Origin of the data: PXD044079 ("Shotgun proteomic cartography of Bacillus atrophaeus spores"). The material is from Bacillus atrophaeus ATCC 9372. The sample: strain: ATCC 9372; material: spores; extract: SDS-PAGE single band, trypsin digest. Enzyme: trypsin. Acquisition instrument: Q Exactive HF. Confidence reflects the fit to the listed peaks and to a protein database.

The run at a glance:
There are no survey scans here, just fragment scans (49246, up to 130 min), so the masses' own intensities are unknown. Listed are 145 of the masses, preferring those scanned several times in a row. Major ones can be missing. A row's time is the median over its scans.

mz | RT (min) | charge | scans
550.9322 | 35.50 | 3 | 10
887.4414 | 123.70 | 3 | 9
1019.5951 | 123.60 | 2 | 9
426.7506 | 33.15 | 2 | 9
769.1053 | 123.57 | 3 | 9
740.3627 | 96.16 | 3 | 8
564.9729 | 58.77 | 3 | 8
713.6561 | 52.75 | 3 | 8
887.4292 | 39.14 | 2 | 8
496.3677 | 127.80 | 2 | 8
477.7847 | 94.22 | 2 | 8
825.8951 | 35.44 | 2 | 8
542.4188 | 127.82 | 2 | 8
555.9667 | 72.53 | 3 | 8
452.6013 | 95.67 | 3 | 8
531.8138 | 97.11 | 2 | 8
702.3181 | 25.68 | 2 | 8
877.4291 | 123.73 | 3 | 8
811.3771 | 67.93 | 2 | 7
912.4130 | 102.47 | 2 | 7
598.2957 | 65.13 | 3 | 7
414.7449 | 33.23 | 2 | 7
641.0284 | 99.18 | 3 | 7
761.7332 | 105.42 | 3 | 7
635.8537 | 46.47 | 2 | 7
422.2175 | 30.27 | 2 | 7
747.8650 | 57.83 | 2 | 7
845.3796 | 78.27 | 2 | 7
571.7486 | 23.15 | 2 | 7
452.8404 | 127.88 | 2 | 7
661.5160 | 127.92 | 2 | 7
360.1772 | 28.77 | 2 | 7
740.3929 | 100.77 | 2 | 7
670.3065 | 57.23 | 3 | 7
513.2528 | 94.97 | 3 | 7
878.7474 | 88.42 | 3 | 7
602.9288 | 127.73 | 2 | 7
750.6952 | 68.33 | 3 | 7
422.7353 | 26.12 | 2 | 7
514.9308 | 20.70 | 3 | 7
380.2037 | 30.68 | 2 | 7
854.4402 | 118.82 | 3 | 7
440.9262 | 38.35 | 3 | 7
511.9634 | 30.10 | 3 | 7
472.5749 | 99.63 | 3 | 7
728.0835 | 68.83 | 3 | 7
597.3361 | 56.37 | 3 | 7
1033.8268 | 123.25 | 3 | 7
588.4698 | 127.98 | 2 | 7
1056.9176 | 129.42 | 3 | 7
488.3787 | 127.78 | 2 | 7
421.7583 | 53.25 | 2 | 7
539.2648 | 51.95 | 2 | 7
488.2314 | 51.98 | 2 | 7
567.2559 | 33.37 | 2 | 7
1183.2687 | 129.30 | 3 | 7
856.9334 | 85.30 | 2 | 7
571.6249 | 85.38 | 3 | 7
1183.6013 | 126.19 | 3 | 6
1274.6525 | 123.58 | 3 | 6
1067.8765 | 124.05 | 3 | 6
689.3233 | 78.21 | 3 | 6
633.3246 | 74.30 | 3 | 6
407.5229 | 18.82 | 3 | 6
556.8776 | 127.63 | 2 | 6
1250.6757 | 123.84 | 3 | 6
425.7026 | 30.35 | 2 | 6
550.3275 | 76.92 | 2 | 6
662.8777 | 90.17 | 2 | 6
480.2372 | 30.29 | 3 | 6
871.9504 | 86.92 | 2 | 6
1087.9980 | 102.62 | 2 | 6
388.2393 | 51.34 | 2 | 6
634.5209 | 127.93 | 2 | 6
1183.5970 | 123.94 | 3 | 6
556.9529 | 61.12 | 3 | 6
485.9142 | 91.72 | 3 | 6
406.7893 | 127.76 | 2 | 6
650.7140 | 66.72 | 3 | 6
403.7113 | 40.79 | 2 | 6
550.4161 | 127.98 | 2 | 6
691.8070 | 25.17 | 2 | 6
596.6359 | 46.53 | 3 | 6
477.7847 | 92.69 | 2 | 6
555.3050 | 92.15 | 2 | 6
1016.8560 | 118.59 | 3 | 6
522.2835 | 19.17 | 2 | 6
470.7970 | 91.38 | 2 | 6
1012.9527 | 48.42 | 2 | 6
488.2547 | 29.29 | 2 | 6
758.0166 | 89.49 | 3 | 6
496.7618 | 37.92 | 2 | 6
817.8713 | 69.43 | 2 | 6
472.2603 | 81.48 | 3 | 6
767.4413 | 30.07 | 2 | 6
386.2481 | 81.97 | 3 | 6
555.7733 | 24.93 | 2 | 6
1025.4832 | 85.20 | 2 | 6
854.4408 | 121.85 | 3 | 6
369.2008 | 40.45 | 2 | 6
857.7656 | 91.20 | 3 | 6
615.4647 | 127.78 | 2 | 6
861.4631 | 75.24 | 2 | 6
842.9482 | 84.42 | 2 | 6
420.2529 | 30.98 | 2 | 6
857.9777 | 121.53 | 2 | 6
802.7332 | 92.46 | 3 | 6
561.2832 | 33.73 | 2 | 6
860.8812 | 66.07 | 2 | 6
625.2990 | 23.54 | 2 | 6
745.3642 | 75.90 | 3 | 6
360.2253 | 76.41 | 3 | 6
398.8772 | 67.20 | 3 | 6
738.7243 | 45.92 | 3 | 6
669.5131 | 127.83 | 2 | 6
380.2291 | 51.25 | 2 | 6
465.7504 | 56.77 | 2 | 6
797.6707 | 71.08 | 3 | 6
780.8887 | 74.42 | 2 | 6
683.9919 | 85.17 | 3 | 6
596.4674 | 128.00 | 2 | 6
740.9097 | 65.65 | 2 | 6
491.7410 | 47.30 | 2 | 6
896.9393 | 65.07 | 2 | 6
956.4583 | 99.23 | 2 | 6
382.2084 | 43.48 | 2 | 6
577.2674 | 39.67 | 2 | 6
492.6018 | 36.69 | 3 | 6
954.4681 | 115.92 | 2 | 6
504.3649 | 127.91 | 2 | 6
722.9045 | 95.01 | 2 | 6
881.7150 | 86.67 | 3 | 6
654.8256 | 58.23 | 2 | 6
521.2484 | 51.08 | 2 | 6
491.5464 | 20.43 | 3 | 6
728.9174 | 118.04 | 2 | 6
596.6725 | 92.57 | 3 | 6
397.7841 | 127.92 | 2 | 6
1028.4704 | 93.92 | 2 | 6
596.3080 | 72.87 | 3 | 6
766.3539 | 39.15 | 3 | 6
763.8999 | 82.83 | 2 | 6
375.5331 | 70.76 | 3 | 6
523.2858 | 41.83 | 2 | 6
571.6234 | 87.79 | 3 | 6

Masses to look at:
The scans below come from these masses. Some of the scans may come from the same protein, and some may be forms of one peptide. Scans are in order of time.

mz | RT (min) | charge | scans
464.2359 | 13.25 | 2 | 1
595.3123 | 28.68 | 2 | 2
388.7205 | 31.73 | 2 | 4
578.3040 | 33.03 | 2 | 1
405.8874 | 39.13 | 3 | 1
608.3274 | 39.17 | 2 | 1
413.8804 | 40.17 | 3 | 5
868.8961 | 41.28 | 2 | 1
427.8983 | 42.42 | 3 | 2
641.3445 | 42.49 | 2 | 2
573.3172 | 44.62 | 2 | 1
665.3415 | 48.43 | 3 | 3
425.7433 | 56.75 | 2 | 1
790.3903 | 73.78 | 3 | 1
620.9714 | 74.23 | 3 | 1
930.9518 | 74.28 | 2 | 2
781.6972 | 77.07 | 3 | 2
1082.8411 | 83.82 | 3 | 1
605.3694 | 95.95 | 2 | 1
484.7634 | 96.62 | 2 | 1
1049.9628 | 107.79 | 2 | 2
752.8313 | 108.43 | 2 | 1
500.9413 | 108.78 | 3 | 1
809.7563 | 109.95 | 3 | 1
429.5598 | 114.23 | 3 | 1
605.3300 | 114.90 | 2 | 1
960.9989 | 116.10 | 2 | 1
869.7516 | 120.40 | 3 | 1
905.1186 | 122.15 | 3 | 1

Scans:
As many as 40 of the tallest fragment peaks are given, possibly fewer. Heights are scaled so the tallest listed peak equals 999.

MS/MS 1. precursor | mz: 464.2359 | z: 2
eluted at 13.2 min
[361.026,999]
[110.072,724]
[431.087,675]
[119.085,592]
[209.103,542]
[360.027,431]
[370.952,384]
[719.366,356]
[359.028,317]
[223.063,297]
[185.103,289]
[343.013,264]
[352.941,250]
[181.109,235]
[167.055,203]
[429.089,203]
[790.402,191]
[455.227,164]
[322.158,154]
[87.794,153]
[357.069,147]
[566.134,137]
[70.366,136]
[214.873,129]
Fragment ions:
110.072  Imm-H
181.109  a2
209.103  b2
455.227  precursor-H2O 2+
719.366  y7
790.402  y8
What it could be:
- HAGESLSAR, 0.90

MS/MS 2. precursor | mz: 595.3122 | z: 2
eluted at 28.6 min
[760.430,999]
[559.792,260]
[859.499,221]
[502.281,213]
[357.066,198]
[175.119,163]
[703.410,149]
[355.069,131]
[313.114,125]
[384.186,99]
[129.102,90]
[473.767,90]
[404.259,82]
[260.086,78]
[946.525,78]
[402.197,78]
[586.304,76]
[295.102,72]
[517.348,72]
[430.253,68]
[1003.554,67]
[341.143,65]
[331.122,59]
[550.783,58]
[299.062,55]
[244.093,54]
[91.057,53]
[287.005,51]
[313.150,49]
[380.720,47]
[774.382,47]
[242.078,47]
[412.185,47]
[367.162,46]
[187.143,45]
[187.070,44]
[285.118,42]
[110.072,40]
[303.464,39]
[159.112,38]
Fragment ions: no ion series assigned
What it could be: no confident match

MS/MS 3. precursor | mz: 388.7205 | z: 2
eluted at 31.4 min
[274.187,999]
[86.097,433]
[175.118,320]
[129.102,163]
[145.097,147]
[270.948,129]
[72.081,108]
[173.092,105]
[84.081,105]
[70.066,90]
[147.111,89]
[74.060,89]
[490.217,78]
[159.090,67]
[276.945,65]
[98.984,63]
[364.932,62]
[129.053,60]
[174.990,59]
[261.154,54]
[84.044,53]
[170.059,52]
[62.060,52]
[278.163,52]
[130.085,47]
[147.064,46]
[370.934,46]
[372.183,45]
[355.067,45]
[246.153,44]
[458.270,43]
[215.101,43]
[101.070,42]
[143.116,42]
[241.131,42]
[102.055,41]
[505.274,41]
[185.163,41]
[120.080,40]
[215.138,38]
Fragment ions:
72.081  Imm-V
74.060  a1
84.081  Imm-K-NH3
86.097  Imm-L/I
129.102  y1-H2O
130.085  y1-NH3
145.097  a2
147.111  y1
173.092  b2
261.154  y2
505.274  y4
What it could be:
- TAVLMNK, 0.90
- TVAMINK, 0.05
More than one peptide fits the precursor and some of the fragments.

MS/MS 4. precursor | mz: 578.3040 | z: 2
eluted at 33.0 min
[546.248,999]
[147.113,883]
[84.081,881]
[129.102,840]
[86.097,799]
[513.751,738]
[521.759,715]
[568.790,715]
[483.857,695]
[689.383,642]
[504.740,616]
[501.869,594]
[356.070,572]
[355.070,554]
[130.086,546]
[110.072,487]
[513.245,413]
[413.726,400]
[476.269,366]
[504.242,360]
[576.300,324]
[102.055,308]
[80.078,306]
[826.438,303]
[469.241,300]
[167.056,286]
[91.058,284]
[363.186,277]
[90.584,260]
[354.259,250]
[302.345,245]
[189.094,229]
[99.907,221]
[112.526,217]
Fragment ions:
84.081  Imm-K-NH3
86.097  Imm-L/I
102.055  Imm-E
110.072  Imm-H
129.102  y1-H2O
130.086  y1-NH3
147.113  y1
363.186  y3
413.726  y7 2+
469.241  y8-H2O 2+
513.245  y9-NH3 2+
521.759  y9 2+
576.300  y5
689.383  y6
826.438  y7
What it could be:
- LSEHLNVSEK, 0.98

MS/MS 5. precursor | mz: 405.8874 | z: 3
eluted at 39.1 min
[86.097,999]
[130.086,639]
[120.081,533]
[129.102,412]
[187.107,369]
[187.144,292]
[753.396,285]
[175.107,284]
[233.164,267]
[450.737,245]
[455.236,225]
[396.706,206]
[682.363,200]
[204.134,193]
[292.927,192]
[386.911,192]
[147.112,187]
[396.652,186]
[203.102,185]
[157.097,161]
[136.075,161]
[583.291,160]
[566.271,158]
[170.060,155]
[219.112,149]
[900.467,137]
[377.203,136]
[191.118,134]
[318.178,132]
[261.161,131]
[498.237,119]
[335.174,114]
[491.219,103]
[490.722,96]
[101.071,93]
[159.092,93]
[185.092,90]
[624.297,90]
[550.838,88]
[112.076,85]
Fragment ions:
86.097  Imm-L/I
101.071  Imm-Q
120.081  Imm-F
129.102  y1-H2O
130.086  y1-NH3
147.112  y1
175.107  a2
185.092  b2-H2O
187.107  y2-NH3
191.118  int FA-CO
203.102  b2
204.134  y2
219.112  int FA
233.164  int IF-CO
261.161  int IF
318.178  y3
377.203  y7 2+
450.737  y8 2+
455.236  y4
566.271  y5-NH3
583.291  y5
682.363  y6
753.396  y7
900.467  y8
What it could be:
- TTIFAVQHNGK, 0.99

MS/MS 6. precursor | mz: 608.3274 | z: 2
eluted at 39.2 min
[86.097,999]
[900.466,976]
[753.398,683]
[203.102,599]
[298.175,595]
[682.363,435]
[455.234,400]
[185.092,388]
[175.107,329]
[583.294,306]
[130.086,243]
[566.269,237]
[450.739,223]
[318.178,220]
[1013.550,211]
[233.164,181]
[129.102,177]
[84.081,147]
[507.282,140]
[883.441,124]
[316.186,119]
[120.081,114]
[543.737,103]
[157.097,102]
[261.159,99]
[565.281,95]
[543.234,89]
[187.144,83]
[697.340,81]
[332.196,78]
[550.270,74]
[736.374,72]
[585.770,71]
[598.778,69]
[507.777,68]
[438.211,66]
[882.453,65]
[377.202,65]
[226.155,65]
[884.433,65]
The same neutral mass as scan 5, at another charge and at about the same time. Shared peaks include that scan's y3, y4, y5, y6, y7, y7 2+, y8 and y8 2+.
Fragment ions:
84.081  Imm-K-NH3
86.097  Imm-L/I
120.081  Imm-F
129.102  y1-H2O
130.086  y1-NH3
175.107  a2
185.092  b2-H2O
203.102  b2
233.164  int IF-CO
261.159  int IF
298.175  b3-H2O
316.186  b3
318.178  y3
332.196  int IFA
377.202  y7 2+
438.211  y4-NH3
450.739  y8 2+
455.234  y4
507.282  y9 2+
566.269  y5-NH3
583.294  y5
682.363  y6
736.374  y7-NH3
753.398  y7
883.441  y8-NH3
900.466  y8
1013.550  y9
What it could be:
- TTIFAVQHNGK, 0.99

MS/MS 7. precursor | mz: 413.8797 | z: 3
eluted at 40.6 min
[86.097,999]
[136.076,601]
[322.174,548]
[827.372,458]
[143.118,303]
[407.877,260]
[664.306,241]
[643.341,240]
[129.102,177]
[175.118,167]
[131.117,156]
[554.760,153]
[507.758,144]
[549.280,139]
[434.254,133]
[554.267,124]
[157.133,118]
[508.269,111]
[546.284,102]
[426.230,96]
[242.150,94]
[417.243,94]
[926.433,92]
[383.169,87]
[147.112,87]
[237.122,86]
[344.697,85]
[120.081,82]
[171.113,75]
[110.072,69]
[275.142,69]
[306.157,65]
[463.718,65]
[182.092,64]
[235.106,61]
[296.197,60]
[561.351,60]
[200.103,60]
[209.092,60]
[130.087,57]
Fragment ions: no ion series assigned
What it could be: not identified

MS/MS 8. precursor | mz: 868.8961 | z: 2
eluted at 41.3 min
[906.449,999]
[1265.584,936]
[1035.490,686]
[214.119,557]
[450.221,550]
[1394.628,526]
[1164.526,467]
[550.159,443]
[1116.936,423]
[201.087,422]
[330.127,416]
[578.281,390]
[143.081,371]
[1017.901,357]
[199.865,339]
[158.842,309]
Fragment ions:
143.081  b2
201.087  int AE
214.119  b3
330.127  int AEE
450.221  y4
578.281  y5
906.449  y8
1035.490  y9
1164.526  y10
1265.584  y11
1394.628  y12
What it could be:
- AAAEETEESIQQSSEK, 0.99

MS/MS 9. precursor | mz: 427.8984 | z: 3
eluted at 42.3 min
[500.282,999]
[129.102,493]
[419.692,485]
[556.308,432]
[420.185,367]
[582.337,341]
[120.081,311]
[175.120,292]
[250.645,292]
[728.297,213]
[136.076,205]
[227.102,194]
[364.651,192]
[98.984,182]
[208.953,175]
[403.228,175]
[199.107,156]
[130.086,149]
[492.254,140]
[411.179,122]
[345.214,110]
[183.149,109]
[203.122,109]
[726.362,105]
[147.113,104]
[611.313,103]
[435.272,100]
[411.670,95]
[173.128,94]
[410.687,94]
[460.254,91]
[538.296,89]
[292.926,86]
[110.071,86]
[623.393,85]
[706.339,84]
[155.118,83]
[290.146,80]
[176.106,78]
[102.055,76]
Fragment ions:
102.055  Imm-E
175.120  y1
250.645  y4 2+
290.146  y2
403.228  y3
500.282  y4
538.296  b5-H2O
556.308  b5
611.313  y5-H2O
What it could be:
- NKLEAPEPIDR, 0.98

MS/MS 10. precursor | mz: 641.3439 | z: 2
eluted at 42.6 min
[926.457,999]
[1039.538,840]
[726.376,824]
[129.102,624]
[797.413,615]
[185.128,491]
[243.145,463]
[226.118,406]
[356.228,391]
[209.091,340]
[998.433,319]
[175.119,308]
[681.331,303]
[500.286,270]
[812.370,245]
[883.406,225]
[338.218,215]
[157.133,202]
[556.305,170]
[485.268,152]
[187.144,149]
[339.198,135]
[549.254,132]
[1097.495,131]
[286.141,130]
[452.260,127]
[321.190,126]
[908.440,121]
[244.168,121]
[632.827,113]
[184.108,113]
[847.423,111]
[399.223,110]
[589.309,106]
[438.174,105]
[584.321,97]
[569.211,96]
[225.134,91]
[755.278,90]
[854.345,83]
Same neutral mass as scan 9, in a different charge state and at about the same time. The peaks in common include that scan's b5, y1 and y4.
Fragment ions:
175.119  y1
225.134  b2-H2O
226.118  b2-NH3
243.145  b2
338.218  b3-H2O
339.198  b3-NH3
356.228  b3
485.268  b4
500.286  y4
556.305  b5
584.321  y10 2+
632.827  precursor-NH3 2+
726.376  y6
797.413  y7
908.440  y8-H2O
926.457  y8
1039.538  y9
What it could be:
- NKLEAPEPIDR, 0.99

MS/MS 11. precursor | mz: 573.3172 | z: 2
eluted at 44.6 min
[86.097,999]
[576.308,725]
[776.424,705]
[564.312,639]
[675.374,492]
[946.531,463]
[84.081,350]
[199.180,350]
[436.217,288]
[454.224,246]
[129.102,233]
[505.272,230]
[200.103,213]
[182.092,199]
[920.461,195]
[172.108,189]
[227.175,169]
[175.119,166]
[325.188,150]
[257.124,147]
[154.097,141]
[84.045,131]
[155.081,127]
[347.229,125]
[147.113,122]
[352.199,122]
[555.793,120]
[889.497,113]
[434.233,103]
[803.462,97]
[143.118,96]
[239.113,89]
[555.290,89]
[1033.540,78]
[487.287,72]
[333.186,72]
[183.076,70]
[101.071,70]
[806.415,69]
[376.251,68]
Fragment ions:
84.045  Imm-Q-NH3
86.097  Imm-L/I
101.071  a1
172.108  a2
175.119  y1
182.092  b2-H2O
183.076  b2-NH3
200.103  b2
239.113  b3-H2O
257.124  b3
333.186  y3
352.199  b4-H2O
434.233  y4
454.224  b5-NH3
505.272  y5
564.312  precursor-H2O 2+
576.308  y6
675.374  y7
776.424  y8
889.497  y9
946.531  y10
What it could be:
- QAGLTVAATASR, 0.99

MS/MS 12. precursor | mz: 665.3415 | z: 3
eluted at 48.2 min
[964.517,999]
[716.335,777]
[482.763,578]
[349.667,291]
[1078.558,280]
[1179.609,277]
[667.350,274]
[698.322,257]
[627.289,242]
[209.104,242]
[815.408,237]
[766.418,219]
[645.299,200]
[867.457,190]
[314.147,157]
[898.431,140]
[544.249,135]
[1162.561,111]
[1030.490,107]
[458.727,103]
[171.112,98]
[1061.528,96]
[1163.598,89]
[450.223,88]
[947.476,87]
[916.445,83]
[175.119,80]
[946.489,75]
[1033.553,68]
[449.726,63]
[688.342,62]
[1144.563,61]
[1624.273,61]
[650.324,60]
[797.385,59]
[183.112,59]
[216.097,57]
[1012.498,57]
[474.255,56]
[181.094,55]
Fragment ions:
171.112  int AV
175.119  y1
209.104  b2
216.097  int TN
314.147  b6-H2O 2+
349.667  b7-H2O 2+
449.726  b9-H2O 2+
458.727  b9 2+
474.255  y8-NH3 2+
482.763  y8 2+
544.249  b5
627.289  b6-H2O
645.299  b6
650.324  y5-NH3
667.350  y5
688.342  a7
698.322  b7-H2O
716.335  b7
766.418  y6
797.385  b8-H2O
815.408  b8
867.457  y7
898.431  b9-H2O
916.445  b9
964.517  y8
1030.490  b10
1061.528  y9-NH3
1078.558  y9
1179.609  y10
What it could be:
- HATSFTAVTNPTVNSYKR, 0.99

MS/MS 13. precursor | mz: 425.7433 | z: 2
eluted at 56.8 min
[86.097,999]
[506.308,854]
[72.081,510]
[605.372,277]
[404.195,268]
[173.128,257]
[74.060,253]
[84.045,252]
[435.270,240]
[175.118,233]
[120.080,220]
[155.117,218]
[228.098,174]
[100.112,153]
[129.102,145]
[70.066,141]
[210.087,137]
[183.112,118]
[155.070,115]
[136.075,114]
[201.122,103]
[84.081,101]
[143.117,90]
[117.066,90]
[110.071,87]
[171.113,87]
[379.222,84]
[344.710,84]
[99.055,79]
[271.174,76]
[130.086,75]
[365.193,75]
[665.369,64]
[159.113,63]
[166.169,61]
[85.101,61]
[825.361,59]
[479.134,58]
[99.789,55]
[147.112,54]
Fragment ions:
72.081  Imm-V
74.060  Imm-T
86.097  Imm-L/I
117.066  a2
120.080  Imm-F
143.117  int VA-CO
171.113  int VA
173.128  int TV-CO
175.118  y1
183.112  int TV-H2O
201.122  int TV
228.098  b3-H2O
271.174  y2-NH3
344.710  y6-H2O 2+
435.270  y3
506.308  y4
605.372  y5
What it could be:
- GSTVAFIR, 0.98

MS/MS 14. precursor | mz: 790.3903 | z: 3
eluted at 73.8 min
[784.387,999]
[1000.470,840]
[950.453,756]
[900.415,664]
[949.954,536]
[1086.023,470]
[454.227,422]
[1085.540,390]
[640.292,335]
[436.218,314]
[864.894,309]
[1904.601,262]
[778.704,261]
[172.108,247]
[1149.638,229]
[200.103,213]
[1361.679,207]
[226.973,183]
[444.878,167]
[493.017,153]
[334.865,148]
Fragment ions:
172.108  a2
200.103  b2
454.227  b5-NH3
640.292  y4
784.387  precursor-H2O 3+
864.894  y14 2+
900.415  y15 2+
949.954  y16 2+
950.453  y16 2+ iso1
1000.470  y17 2+
1085.540  y19 2+
What it could be:
- QAGLTVAATASREETKDWC[Carbamidomethyl]FK, 0.90

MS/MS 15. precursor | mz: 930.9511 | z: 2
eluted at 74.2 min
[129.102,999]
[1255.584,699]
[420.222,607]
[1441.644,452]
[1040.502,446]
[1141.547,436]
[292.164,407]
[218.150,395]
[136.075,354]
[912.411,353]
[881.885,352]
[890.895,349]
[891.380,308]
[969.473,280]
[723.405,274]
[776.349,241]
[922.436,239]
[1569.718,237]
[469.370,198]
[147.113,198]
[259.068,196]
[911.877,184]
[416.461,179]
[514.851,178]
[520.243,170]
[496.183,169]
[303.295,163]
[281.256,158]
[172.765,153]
Fragment ions:
129.102  y1-H2O
136.075  Imm-Y
147.113  y1
218.150  y2
292.164  b2
420.222  b3
723.405  y7
922.436  precursor-NH3 2+
969.473  y9
1040.502  y10
1141.547  y11
1255.584  y12
1441.644  b12-H2O
1569.718  y14
What it could be:
- YKQWNTAMDASYAIAK, 0.99

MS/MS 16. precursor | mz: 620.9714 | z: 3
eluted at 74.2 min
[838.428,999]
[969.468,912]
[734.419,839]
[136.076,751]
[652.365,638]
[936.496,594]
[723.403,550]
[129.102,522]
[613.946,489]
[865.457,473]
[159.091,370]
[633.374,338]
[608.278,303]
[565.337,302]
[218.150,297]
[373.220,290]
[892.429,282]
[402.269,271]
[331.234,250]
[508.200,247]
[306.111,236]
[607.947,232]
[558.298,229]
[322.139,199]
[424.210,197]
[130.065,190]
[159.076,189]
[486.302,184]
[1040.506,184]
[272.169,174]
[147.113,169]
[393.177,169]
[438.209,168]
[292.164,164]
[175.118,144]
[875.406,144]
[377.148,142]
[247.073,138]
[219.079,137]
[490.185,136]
Same neutral mass as scan 15, at another charge and at about the same time. The peaks in common include that scan's b2, y1, y2, y7, y9 and y10.
Fragment ions:
129.102  y1-H2O
136.076  Imm-Y
147.113  y1
159.091  Imm-W
218.150  y2
219.079  int MD-CO
247.073  int MD
292.164  b2
322.139  int ASY
331.234  y3
393.177  int ASYA
402.269  y4
438.209  b7-NH3 2+
565.337  y5
652.365  y6
723.403  y7
838.428  y8
875.406  b7-NH3
892.429  b7
969.468  y9
1040.506  y10
What it could be:
- YKQWNTAMDASYAIAK, 0.99
Apparently also in the isolation window: TGM[Oxidation]AMTFITPR, charge 2, m/z 621.31; its peaks: b2 159.076, y1 175.118, y2 272.169, b3 306.111, y3 373.220, b4 377.148, y4 486.302, y5 633.374, y6 734.419, y7 865.457, y8 936.496

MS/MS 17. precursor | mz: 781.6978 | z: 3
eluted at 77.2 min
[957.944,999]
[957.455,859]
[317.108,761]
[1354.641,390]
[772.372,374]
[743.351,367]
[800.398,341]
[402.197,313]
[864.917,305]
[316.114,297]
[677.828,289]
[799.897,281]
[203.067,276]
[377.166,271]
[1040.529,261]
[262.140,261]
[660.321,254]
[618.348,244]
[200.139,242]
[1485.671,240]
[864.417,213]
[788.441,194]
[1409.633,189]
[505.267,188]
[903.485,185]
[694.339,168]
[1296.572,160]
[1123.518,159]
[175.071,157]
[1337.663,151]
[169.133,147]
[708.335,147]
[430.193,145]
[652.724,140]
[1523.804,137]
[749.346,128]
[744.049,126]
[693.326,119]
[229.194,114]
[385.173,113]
Fragment ions:
175.071  a2
203.067  b2
262.140  y2
316.114  int GEE
317.108  b3
377.166  y3
402.197  a4
430.193  b4
505.267  y4
618.348  y5
677.828  y12 2+
743.351  y13 2+
788.441  y7
799.897  y14 2+
800.398  y14 2+ iso1
864.417  y15 2+
864.917  y15 2+ iso1
903.485  y8
957.455  y17 2+
1040.529  y9
1354.641  y12
1485.671  y13
What it could be:
- SDNIGEEIMGEQHDAVLKDDK, 0.99

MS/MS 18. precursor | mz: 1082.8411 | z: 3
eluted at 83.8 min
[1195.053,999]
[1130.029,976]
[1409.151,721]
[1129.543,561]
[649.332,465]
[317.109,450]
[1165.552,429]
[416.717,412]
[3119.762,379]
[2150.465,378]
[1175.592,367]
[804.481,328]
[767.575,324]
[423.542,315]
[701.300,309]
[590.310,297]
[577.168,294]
Relative to scan 17, the neutral mass is about 903.43 Da heavier. Shared peaks include scan 17's b3. Shifted by that mass, divided by the ion's charge: that scan's y2 to 1165.552 (y10 here), y12 2+ to 1129.543 (y20 2+ here), y13 2+ to 1195.053 (y21 2+ here), y17 2+ to 1409.151 (y25 2+ here).
Fragment ions:
317.109  b3
649.332  y5
1129.543  y20 2+
1165.552  y10
1195.053  y21 2+
1409.151  y25 2+
What it could be:
- SDNIGEEIMGEQHDAVLKDDKASDVNNFR, 0.60

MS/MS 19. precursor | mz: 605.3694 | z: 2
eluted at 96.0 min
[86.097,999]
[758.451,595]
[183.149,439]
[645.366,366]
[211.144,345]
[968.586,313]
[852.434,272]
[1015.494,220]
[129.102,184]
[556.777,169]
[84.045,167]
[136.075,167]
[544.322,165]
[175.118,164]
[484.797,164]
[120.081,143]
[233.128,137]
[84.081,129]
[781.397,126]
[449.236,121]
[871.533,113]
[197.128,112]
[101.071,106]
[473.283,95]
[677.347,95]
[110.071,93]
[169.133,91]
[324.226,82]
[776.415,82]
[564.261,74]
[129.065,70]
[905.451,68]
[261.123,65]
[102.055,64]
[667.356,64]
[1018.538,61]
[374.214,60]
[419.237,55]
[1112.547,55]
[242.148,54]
Fragment ions:
84.045  Imm-Q-NH3
86.097  Imm-L/I
101.071  a2
129.065  b2
175.118  y1
183.149  int IP-CO
211.144  int IP
242.148  b3
324.226  int IPI
374.214  y3
473.283  y4
484.797  y9 2+
544.322  y5
645.366  y6
758.451  y7
871.533  y8
968.586  y9
What it could be:
- AGIPIITAVAQR, 0.99
Apparently also in the isolation window: VPYANFTPFR, charge 2, m/z 606.31; its peaks: b2 197.128, y3 419.237, y5 667.356, y6 781.397, y7 852.434, y8 1015.494, y9 1112.547

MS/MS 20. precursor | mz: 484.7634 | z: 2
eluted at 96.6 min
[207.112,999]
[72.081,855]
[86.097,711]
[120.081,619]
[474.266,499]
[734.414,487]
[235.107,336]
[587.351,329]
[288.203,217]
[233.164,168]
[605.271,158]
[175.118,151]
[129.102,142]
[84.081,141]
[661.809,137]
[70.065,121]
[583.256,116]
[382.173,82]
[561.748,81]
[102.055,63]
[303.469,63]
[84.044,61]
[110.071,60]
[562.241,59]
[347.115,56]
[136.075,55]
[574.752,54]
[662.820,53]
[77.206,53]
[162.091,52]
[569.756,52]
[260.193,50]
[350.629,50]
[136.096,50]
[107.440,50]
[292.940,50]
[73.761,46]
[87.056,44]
Fragment ions:
84.044  Imm-E-H2O
86.097  Imm-L/I
102.055  Imm-E
120.081  Imm-F
175.118  y1
207.112  a2
235.107  b2
288.203  y2
382.173  b3
474.266  y4
587.351  y5
734.414  y6
What it could be:
- SFFIGELR, 0.99

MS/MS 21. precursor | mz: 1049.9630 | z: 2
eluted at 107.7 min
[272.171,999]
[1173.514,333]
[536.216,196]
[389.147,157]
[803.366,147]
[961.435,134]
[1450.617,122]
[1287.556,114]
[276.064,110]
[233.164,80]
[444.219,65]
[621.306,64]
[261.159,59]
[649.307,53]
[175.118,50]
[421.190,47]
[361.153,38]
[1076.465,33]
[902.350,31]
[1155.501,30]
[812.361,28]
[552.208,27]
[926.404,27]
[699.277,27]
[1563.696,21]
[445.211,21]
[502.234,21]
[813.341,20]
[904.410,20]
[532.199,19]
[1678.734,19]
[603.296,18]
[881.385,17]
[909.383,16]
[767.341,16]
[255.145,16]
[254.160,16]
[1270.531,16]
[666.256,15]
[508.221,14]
Fragment ions:
175.118  y1
233.164  a2
254.160  y2-H2O
255.145  y2-NH3
261.159  b2
272.171  y2
276.064  int C[Carbamidomethyl]D
389.147  int IC[Carbamidomethyl]D
421.190  b3
444.219  y4
502.234  int IC[Carbamidomethyl]DI
508.221  a4
532.199  int PFDGD
536.216  b4
552.208  int C[Carbamidomethyl]DIY
803.366  y7
812.361  b6
904.410  y8
909.383  b7-NH3
926.404  b7
961.435  y9
1076.465  y10
1155.501  y11-H2O
1173.514  y11
1270.531  y12-NH3
1287.556  y12
1450.617  y13
1563.696  y14
1678.734  y15
What it could be:
- FIC[Carbamidomethyl]DIYNPDGTPFDGDPR, 0.99

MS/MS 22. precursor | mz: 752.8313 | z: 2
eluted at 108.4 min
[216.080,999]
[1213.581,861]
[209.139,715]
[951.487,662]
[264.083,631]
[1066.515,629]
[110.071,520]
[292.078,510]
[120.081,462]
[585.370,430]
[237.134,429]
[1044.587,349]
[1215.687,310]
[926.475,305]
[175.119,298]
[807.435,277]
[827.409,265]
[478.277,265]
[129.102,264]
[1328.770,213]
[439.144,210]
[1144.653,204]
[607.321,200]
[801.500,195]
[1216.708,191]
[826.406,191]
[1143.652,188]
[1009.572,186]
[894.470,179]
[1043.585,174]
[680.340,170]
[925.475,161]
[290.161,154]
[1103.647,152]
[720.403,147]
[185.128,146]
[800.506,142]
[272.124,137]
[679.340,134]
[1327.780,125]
Fragment ions:
120.081  Imm-F
175.119  y1
264.083  a2
292.078  b2
439.144  b3
478.277  y4
607.321  y5
720.403  y6
807.435  y7
894.470  y8
951.487  y9
1066.515  y10
1213.581  y11
What it could be:
- C[Carbamidomethyl]MFDGSSIEGFVR, 0.99

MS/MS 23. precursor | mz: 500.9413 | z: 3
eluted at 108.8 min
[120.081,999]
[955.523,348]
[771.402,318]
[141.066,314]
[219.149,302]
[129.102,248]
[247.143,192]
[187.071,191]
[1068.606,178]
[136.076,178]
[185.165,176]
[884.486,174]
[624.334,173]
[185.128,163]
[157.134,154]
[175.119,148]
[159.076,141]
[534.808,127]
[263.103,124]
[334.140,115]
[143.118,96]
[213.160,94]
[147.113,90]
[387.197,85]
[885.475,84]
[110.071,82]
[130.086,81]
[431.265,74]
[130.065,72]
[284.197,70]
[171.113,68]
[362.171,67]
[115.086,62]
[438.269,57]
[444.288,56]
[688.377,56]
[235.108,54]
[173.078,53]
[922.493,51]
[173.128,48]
Fragment ions:
120.081  Imm-F
129.102  y1-H2O
130.086  y1-NH3
136.076  Imm-Y
147.113  y1
157.134  int IA-CO
159.076  a2
185.128  int IA
185.165  int VI-CO
187.071  b2
213.160  int VI
219.149  int FV-CO
235.108  int DF-CO
247.143  int FV
263.103  int DF
284.197  int VIA
334.140  b3
362.171  int DFV
431.265  int FVIA
438.269  y3
534.808  y9 2+
624.334  y5
771.402  y6
884.486  y7
955.523  y8
1068.606  y9
What it could be:
- ADFVIALFGEKYK, 0.99

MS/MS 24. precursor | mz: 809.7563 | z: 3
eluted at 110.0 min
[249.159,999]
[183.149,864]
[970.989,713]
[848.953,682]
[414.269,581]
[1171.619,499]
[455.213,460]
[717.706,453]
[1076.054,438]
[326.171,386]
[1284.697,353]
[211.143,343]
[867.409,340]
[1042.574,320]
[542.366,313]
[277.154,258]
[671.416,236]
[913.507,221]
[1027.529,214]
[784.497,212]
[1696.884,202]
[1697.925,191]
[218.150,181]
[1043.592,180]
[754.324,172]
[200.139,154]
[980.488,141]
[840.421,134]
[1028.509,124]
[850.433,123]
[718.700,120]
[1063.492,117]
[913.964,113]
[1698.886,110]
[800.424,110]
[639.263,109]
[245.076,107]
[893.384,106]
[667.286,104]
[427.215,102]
Fragment ions:
183.149  int LP-CO
200.139  y2-H2O
211.143  int LP
218.150  y2
245.076  int DE
249.159  a2
277.154  b2
326.171  int PID
414.269  y4
455.213  int PIDE
542.366  y5
671.416  y6
717.706  y19 3+
784.497  y7
800.424  y14 2+
848.953  y15 2+
970.989  y17 2+
1027.529  y18 2+
1042.574  y9
1076.054  y19 2+
1171.619  y10
1284.697  y11
1696.884  y15
What it could be:
- YLPIDEPDSLIEEEIEKPVAK, 0.99

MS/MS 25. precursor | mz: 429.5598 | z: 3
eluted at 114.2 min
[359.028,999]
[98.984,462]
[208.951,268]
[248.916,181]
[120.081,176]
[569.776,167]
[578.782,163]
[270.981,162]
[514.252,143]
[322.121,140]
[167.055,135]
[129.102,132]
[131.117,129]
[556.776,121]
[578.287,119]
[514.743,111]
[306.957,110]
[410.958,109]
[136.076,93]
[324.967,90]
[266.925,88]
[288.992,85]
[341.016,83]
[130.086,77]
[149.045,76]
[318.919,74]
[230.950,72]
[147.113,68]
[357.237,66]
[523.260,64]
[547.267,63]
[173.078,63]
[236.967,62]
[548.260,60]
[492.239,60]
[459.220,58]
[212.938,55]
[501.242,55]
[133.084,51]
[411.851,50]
Fragment ions:
120.081  Imm-F
129.102  y1-H2O
130.086  y1-NH3
147.113  y1
514.252  y9-H2O 2+
514.743  y9-NH3 2+
523.260  y9 2+
578.287  y10-H2O 2+
578.782  y10-NH3 2+
What it could be:
- LQFTDILGTIK and a calcium ion in place of two protons (+37.947 Da), position not fixed by the fragments, 0.25
- VLPVEEVMNEK, 0.15
More than one peptide fits the precursor and some of the fragments.

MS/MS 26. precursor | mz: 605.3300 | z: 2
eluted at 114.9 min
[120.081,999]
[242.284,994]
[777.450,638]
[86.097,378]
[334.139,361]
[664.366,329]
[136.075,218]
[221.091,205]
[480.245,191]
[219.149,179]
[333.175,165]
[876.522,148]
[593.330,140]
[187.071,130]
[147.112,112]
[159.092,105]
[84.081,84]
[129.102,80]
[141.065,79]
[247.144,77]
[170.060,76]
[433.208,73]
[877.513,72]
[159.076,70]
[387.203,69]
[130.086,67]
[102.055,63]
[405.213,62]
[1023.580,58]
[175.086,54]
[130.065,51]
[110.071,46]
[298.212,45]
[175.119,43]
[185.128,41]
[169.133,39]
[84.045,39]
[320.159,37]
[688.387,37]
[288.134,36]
Against scan 23, this peptide measures about 291.16 Da lighter. Shared peaks include that scan's b2, b3 and y1. Moved by the same mass: scan 23's y5 to 333.175 (y3 here), y6 to 480.245 (y4 here), y7 to 593.330 (y5 here), y8 to 664.366 (y6 here), y9 to 777.450 (y7 here).
Fragment ions:
84.045  Imm-E-H2O
84.081  Imm-K-NH3
86.097  Imm-L/I
102.055  Imm-E
120.081  Imm-F
129.102  y1-H2O
130.086  y1-NH3
147.112  y1
159.076  a2
185.128  int IA
187.071  b2
219.149  int FV-CO
247.144  int FV
298.212  int IAL
333.175  y3
334.139  b3
405.213  a4
433.208  b4
480.245  y4
593.330  y5
664.366  y6
777.450  y7
876.522  y8
1023.580  y9
What it could be:
- ADFVIALFGEK, 0.99

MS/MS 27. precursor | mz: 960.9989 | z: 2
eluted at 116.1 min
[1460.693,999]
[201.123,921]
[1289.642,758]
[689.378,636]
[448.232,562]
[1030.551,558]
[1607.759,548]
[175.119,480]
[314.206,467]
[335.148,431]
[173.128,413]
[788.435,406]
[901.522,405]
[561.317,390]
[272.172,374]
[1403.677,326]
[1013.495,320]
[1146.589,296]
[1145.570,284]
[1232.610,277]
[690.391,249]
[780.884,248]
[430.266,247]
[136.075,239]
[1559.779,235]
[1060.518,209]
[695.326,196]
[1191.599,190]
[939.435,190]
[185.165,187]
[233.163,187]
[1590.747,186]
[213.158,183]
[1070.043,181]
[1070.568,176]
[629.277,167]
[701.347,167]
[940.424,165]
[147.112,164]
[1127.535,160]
Fragment ions:
173.128  a2
175.119  y1
185.165  int LV-CO
201.123  b2
213.158  int LV
314.206  b3
335.148  y2
448.232  y3
561.317  y4
689.378  y5
788.435  y6
901.522  y7
1030.551  y8
1145.570  y9
1232.610  b12
1289.642  y11
1403.677  y12
1460.693  y13
1590.747  y14-NH3
1607.759  y14
What it could be:
- SLIFGNGSDELVQIIC[Carbamidomethyl]R, 0.99

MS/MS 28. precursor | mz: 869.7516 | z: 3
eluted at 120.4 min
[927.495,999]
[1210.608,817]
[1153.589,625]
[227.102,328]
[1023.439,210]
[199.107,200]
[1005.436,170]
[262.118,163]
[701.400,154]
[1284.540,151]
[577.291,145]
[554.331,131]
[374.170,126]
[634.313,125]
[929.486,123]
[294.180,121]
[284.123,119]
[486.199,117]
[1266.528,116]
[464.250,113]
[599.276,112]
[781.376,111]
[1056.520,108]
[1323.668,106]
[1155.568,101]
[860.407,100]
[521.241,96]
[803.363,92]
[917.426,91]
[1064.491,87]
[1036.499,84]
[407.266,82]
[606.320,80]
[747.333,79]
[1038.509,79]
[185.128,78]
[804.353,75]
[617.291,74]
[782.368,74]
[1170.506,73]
Fragment ions:
199.107  int PE-CO
227.102  int PE
262.118  int FN
284.123  int GPE
294.180  y2
374.170  int PEF
407.266  y3
464.250  y7 2+
486.199  b4-H2O
554.331  y4
577.291  y9 2+
599.276  b5-H2O
617.291  b5
701.400  y5
747.333  int PEPEFF
803.363  b7-H2O
804.353  b7-NH3
927.495  y7
1005.436  b9-H2O
1023.439  b9
1038.509  y8-H2O
1056.520  y8
1153.589  y9
1170.506  b10
1210.608  y10
1266.528  b11-H2O
1284.540  b11
What it could be:
- EMKDLGFSDFNLGPEPEFFLFK, 0.99

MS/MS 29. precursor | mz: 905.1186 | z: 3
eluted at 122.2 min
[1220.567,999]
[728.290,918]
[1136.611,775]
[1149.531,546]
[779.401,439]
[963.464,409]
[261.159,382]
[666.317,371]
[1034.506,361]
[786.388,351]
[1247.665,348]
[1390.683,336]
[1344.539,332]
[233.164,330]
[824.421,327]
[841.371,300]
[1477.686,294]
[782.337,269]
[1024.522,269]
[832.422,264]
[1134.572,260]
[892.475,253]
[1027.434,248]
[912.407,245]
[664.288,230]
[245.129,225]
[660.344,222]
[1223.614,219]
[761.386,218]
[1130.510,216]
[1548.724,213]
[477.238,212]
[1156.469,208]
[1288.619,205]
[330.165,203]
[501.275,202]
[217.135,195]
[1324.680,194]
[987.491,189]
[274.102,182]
Fragment ions:
666.317  y5
761.386  y6-H2O
779.401  y6
892.475  y7
1136.611  y9
1324.680  y11
What it could be:
- SFLQEAGYSVGTFTSPFIITFNER with an M+2 precursor, 0.60

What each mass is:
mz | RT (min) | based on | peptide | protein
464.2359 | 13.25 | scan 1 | HAGESLSAR | hslV
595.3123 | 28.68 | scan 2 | no label | -
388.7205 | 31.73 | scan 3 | TAVLMNK | Enzyme with sugar binding fold protein (A0ABM5M033)
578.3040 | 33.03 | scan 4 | LSEHLNVSEK | hisC
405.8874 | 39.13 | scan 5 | TTIFAVQHNGK | hslV
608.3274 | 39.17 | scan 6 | TTIFAVQHNGK | hslV
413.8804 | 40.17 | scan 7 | no label | -
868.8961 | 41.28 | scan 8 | AAAEETEESIQQSSEK | Forespore protein required for alternative engulfment (A0ABN3ZGV1)
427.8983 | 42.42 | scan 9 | NKLEAPEPIDR | Glutamine synthetase (A0ABM5LWZ5)
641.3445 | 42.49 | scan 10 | NKLEAPEPIDR | Glutamine synthetase (A0ABM5LWZ5)
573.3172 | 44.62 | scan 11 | QAGLTVAATASR | Zinc-type alcohol dehydrogenase-like protein (A0ABM5LU97)
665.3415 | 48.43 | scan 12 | HATSFTAVTNPTVNSYKR | Glutamine synthetase (A0ABM5LWZ5)
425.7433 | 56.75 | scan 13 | GSTVAFIR | tetrahydrofolate synthase (A0ABM5LZM0)
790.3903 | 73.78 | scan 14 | QAGLTVAATASREETKDWC[Carbamidomethyl]FK | Zinc-type alcohol dehydrogenase-like protein (A0ABM5LU97)
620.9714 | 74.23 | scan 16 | YKQWNTAMDASYAIAK | Enzyme with sugar binding fold protein (A0ABM5M033)
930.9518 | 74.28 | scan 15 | YKQWNTAMDASYAIAK | Enzyme with sugar binding fold protein (A0ABM5M033)
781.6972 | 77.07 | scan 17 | SDNIGEEIMGEQHDAVLKDDK | Enzyme with sugar binding fold protein (A0ABM5M033)
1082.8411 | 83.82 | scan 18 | SDNIGEEIMGEQHDAVLKDDKASDVNNFR (uncertain) | Enzyme with sugar binding fold protein (A0ABM5M033), if the peptide is right
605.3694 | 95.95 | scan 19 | AGIPIITAVAQR | tetrahydrofolate synthase (A0ABM5LZM0)
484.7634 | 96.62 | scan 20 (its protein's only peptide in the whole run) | SFFIGELR | Integral inner membrane protein (A0ABM5M0P7) (rests on one peptide)
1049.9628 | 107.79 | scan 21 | FIC[Carbamidomethyl]DIYNPDGTPFDGDPR | Glutamine synthetase (A0ABM5LWZ5)
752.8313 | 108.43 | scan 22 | C[Carbamidomethyl]MFDGSSIEGFVR | Glutamine synthetase (A0ABM5LWZ5)
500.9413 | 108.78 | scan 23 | ADFVIALFGEKYK | Enzyme with sugar binding fold protein (A0ABM5M033)
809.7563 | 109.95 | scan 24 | YLPIDEPDSLIEEEIEKPVAK | Zinc-type alcohol dehydrogenase-like protein (A0ABM5LU97)
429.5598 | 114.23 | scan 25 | LQFTDILGTIK, carrying a calcium ion in place of two protons (+37.947 Da) at an undetermined site (only a guess) | Glutamine synthetase (A0ABM5LWZ5), if the peptide is right
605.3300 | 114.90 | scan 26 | ADFVIALFGEK | Enzyme with sugar binding fold protein (A0ABM5M033)
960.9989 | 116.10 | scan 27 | SLIFGNGSDELVQIIC[Carbamidomethyl]R | hisC
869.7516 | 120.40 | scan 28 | EMKDLGFSDFNLGPEPEFFLFK | Glutamine synthetase (A0ABM5LWZ5)
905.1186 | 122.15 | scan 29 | SFLQEAGYSVGTFTSPFIITFNER with an M+2 precursor (uncertain) | tetrahydrofolate synthase (A0ABM5LZM0), if the peptide is right

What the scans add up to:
- Scans 1, 5 and 6: 2 peptides of ATP-dependent protease subunit HslV (hslV, A0ABM5LWG7). These scans cover residues 7-17 and 146-154 of its 181 residues.
- Scans 3, 15, 16, 17, 23 and 26: 5 peptides of Enzyme with sugar binding fold protein (BATR1942_12730, A0ABM5M033). These scans cover residues 42-62 and 71-104 of its 148 residues. Scan 18 may belong here too.
- Scans 4 and 27: 2 peptides of Histidinol-phosphate aminotransferase (hisC, A0ABM5LY17). These scans cover residues 73-99 of its 360 residues.
- Scans 9, 10, 12, 21, 22 and 28: 5 peptides of Glutamine synthetase (BATR1942_06540, A0ABM5LWZ5). These scans cover residues 50-62, 92-109, 118-139, 281-298 and 360-370 of its 444 residues. Scan 25 may belong here too.
- Scans 11, 14 and 24: 3 peptides of Zinc-type alcohol dehydrogenase-like protein (BATR1942_01760, A0ABM5LU97). These scans cover residues 9-29 and 170-190 of its 335 residues.
- Scans 13 and 19: 2 peptides of tetrahydrofolate synthase (BATR1942_11805, A0ABM5LZM0). These scans cover residues 53-60 and 193-204 of its 431 residues. Scan 29 may belong here too.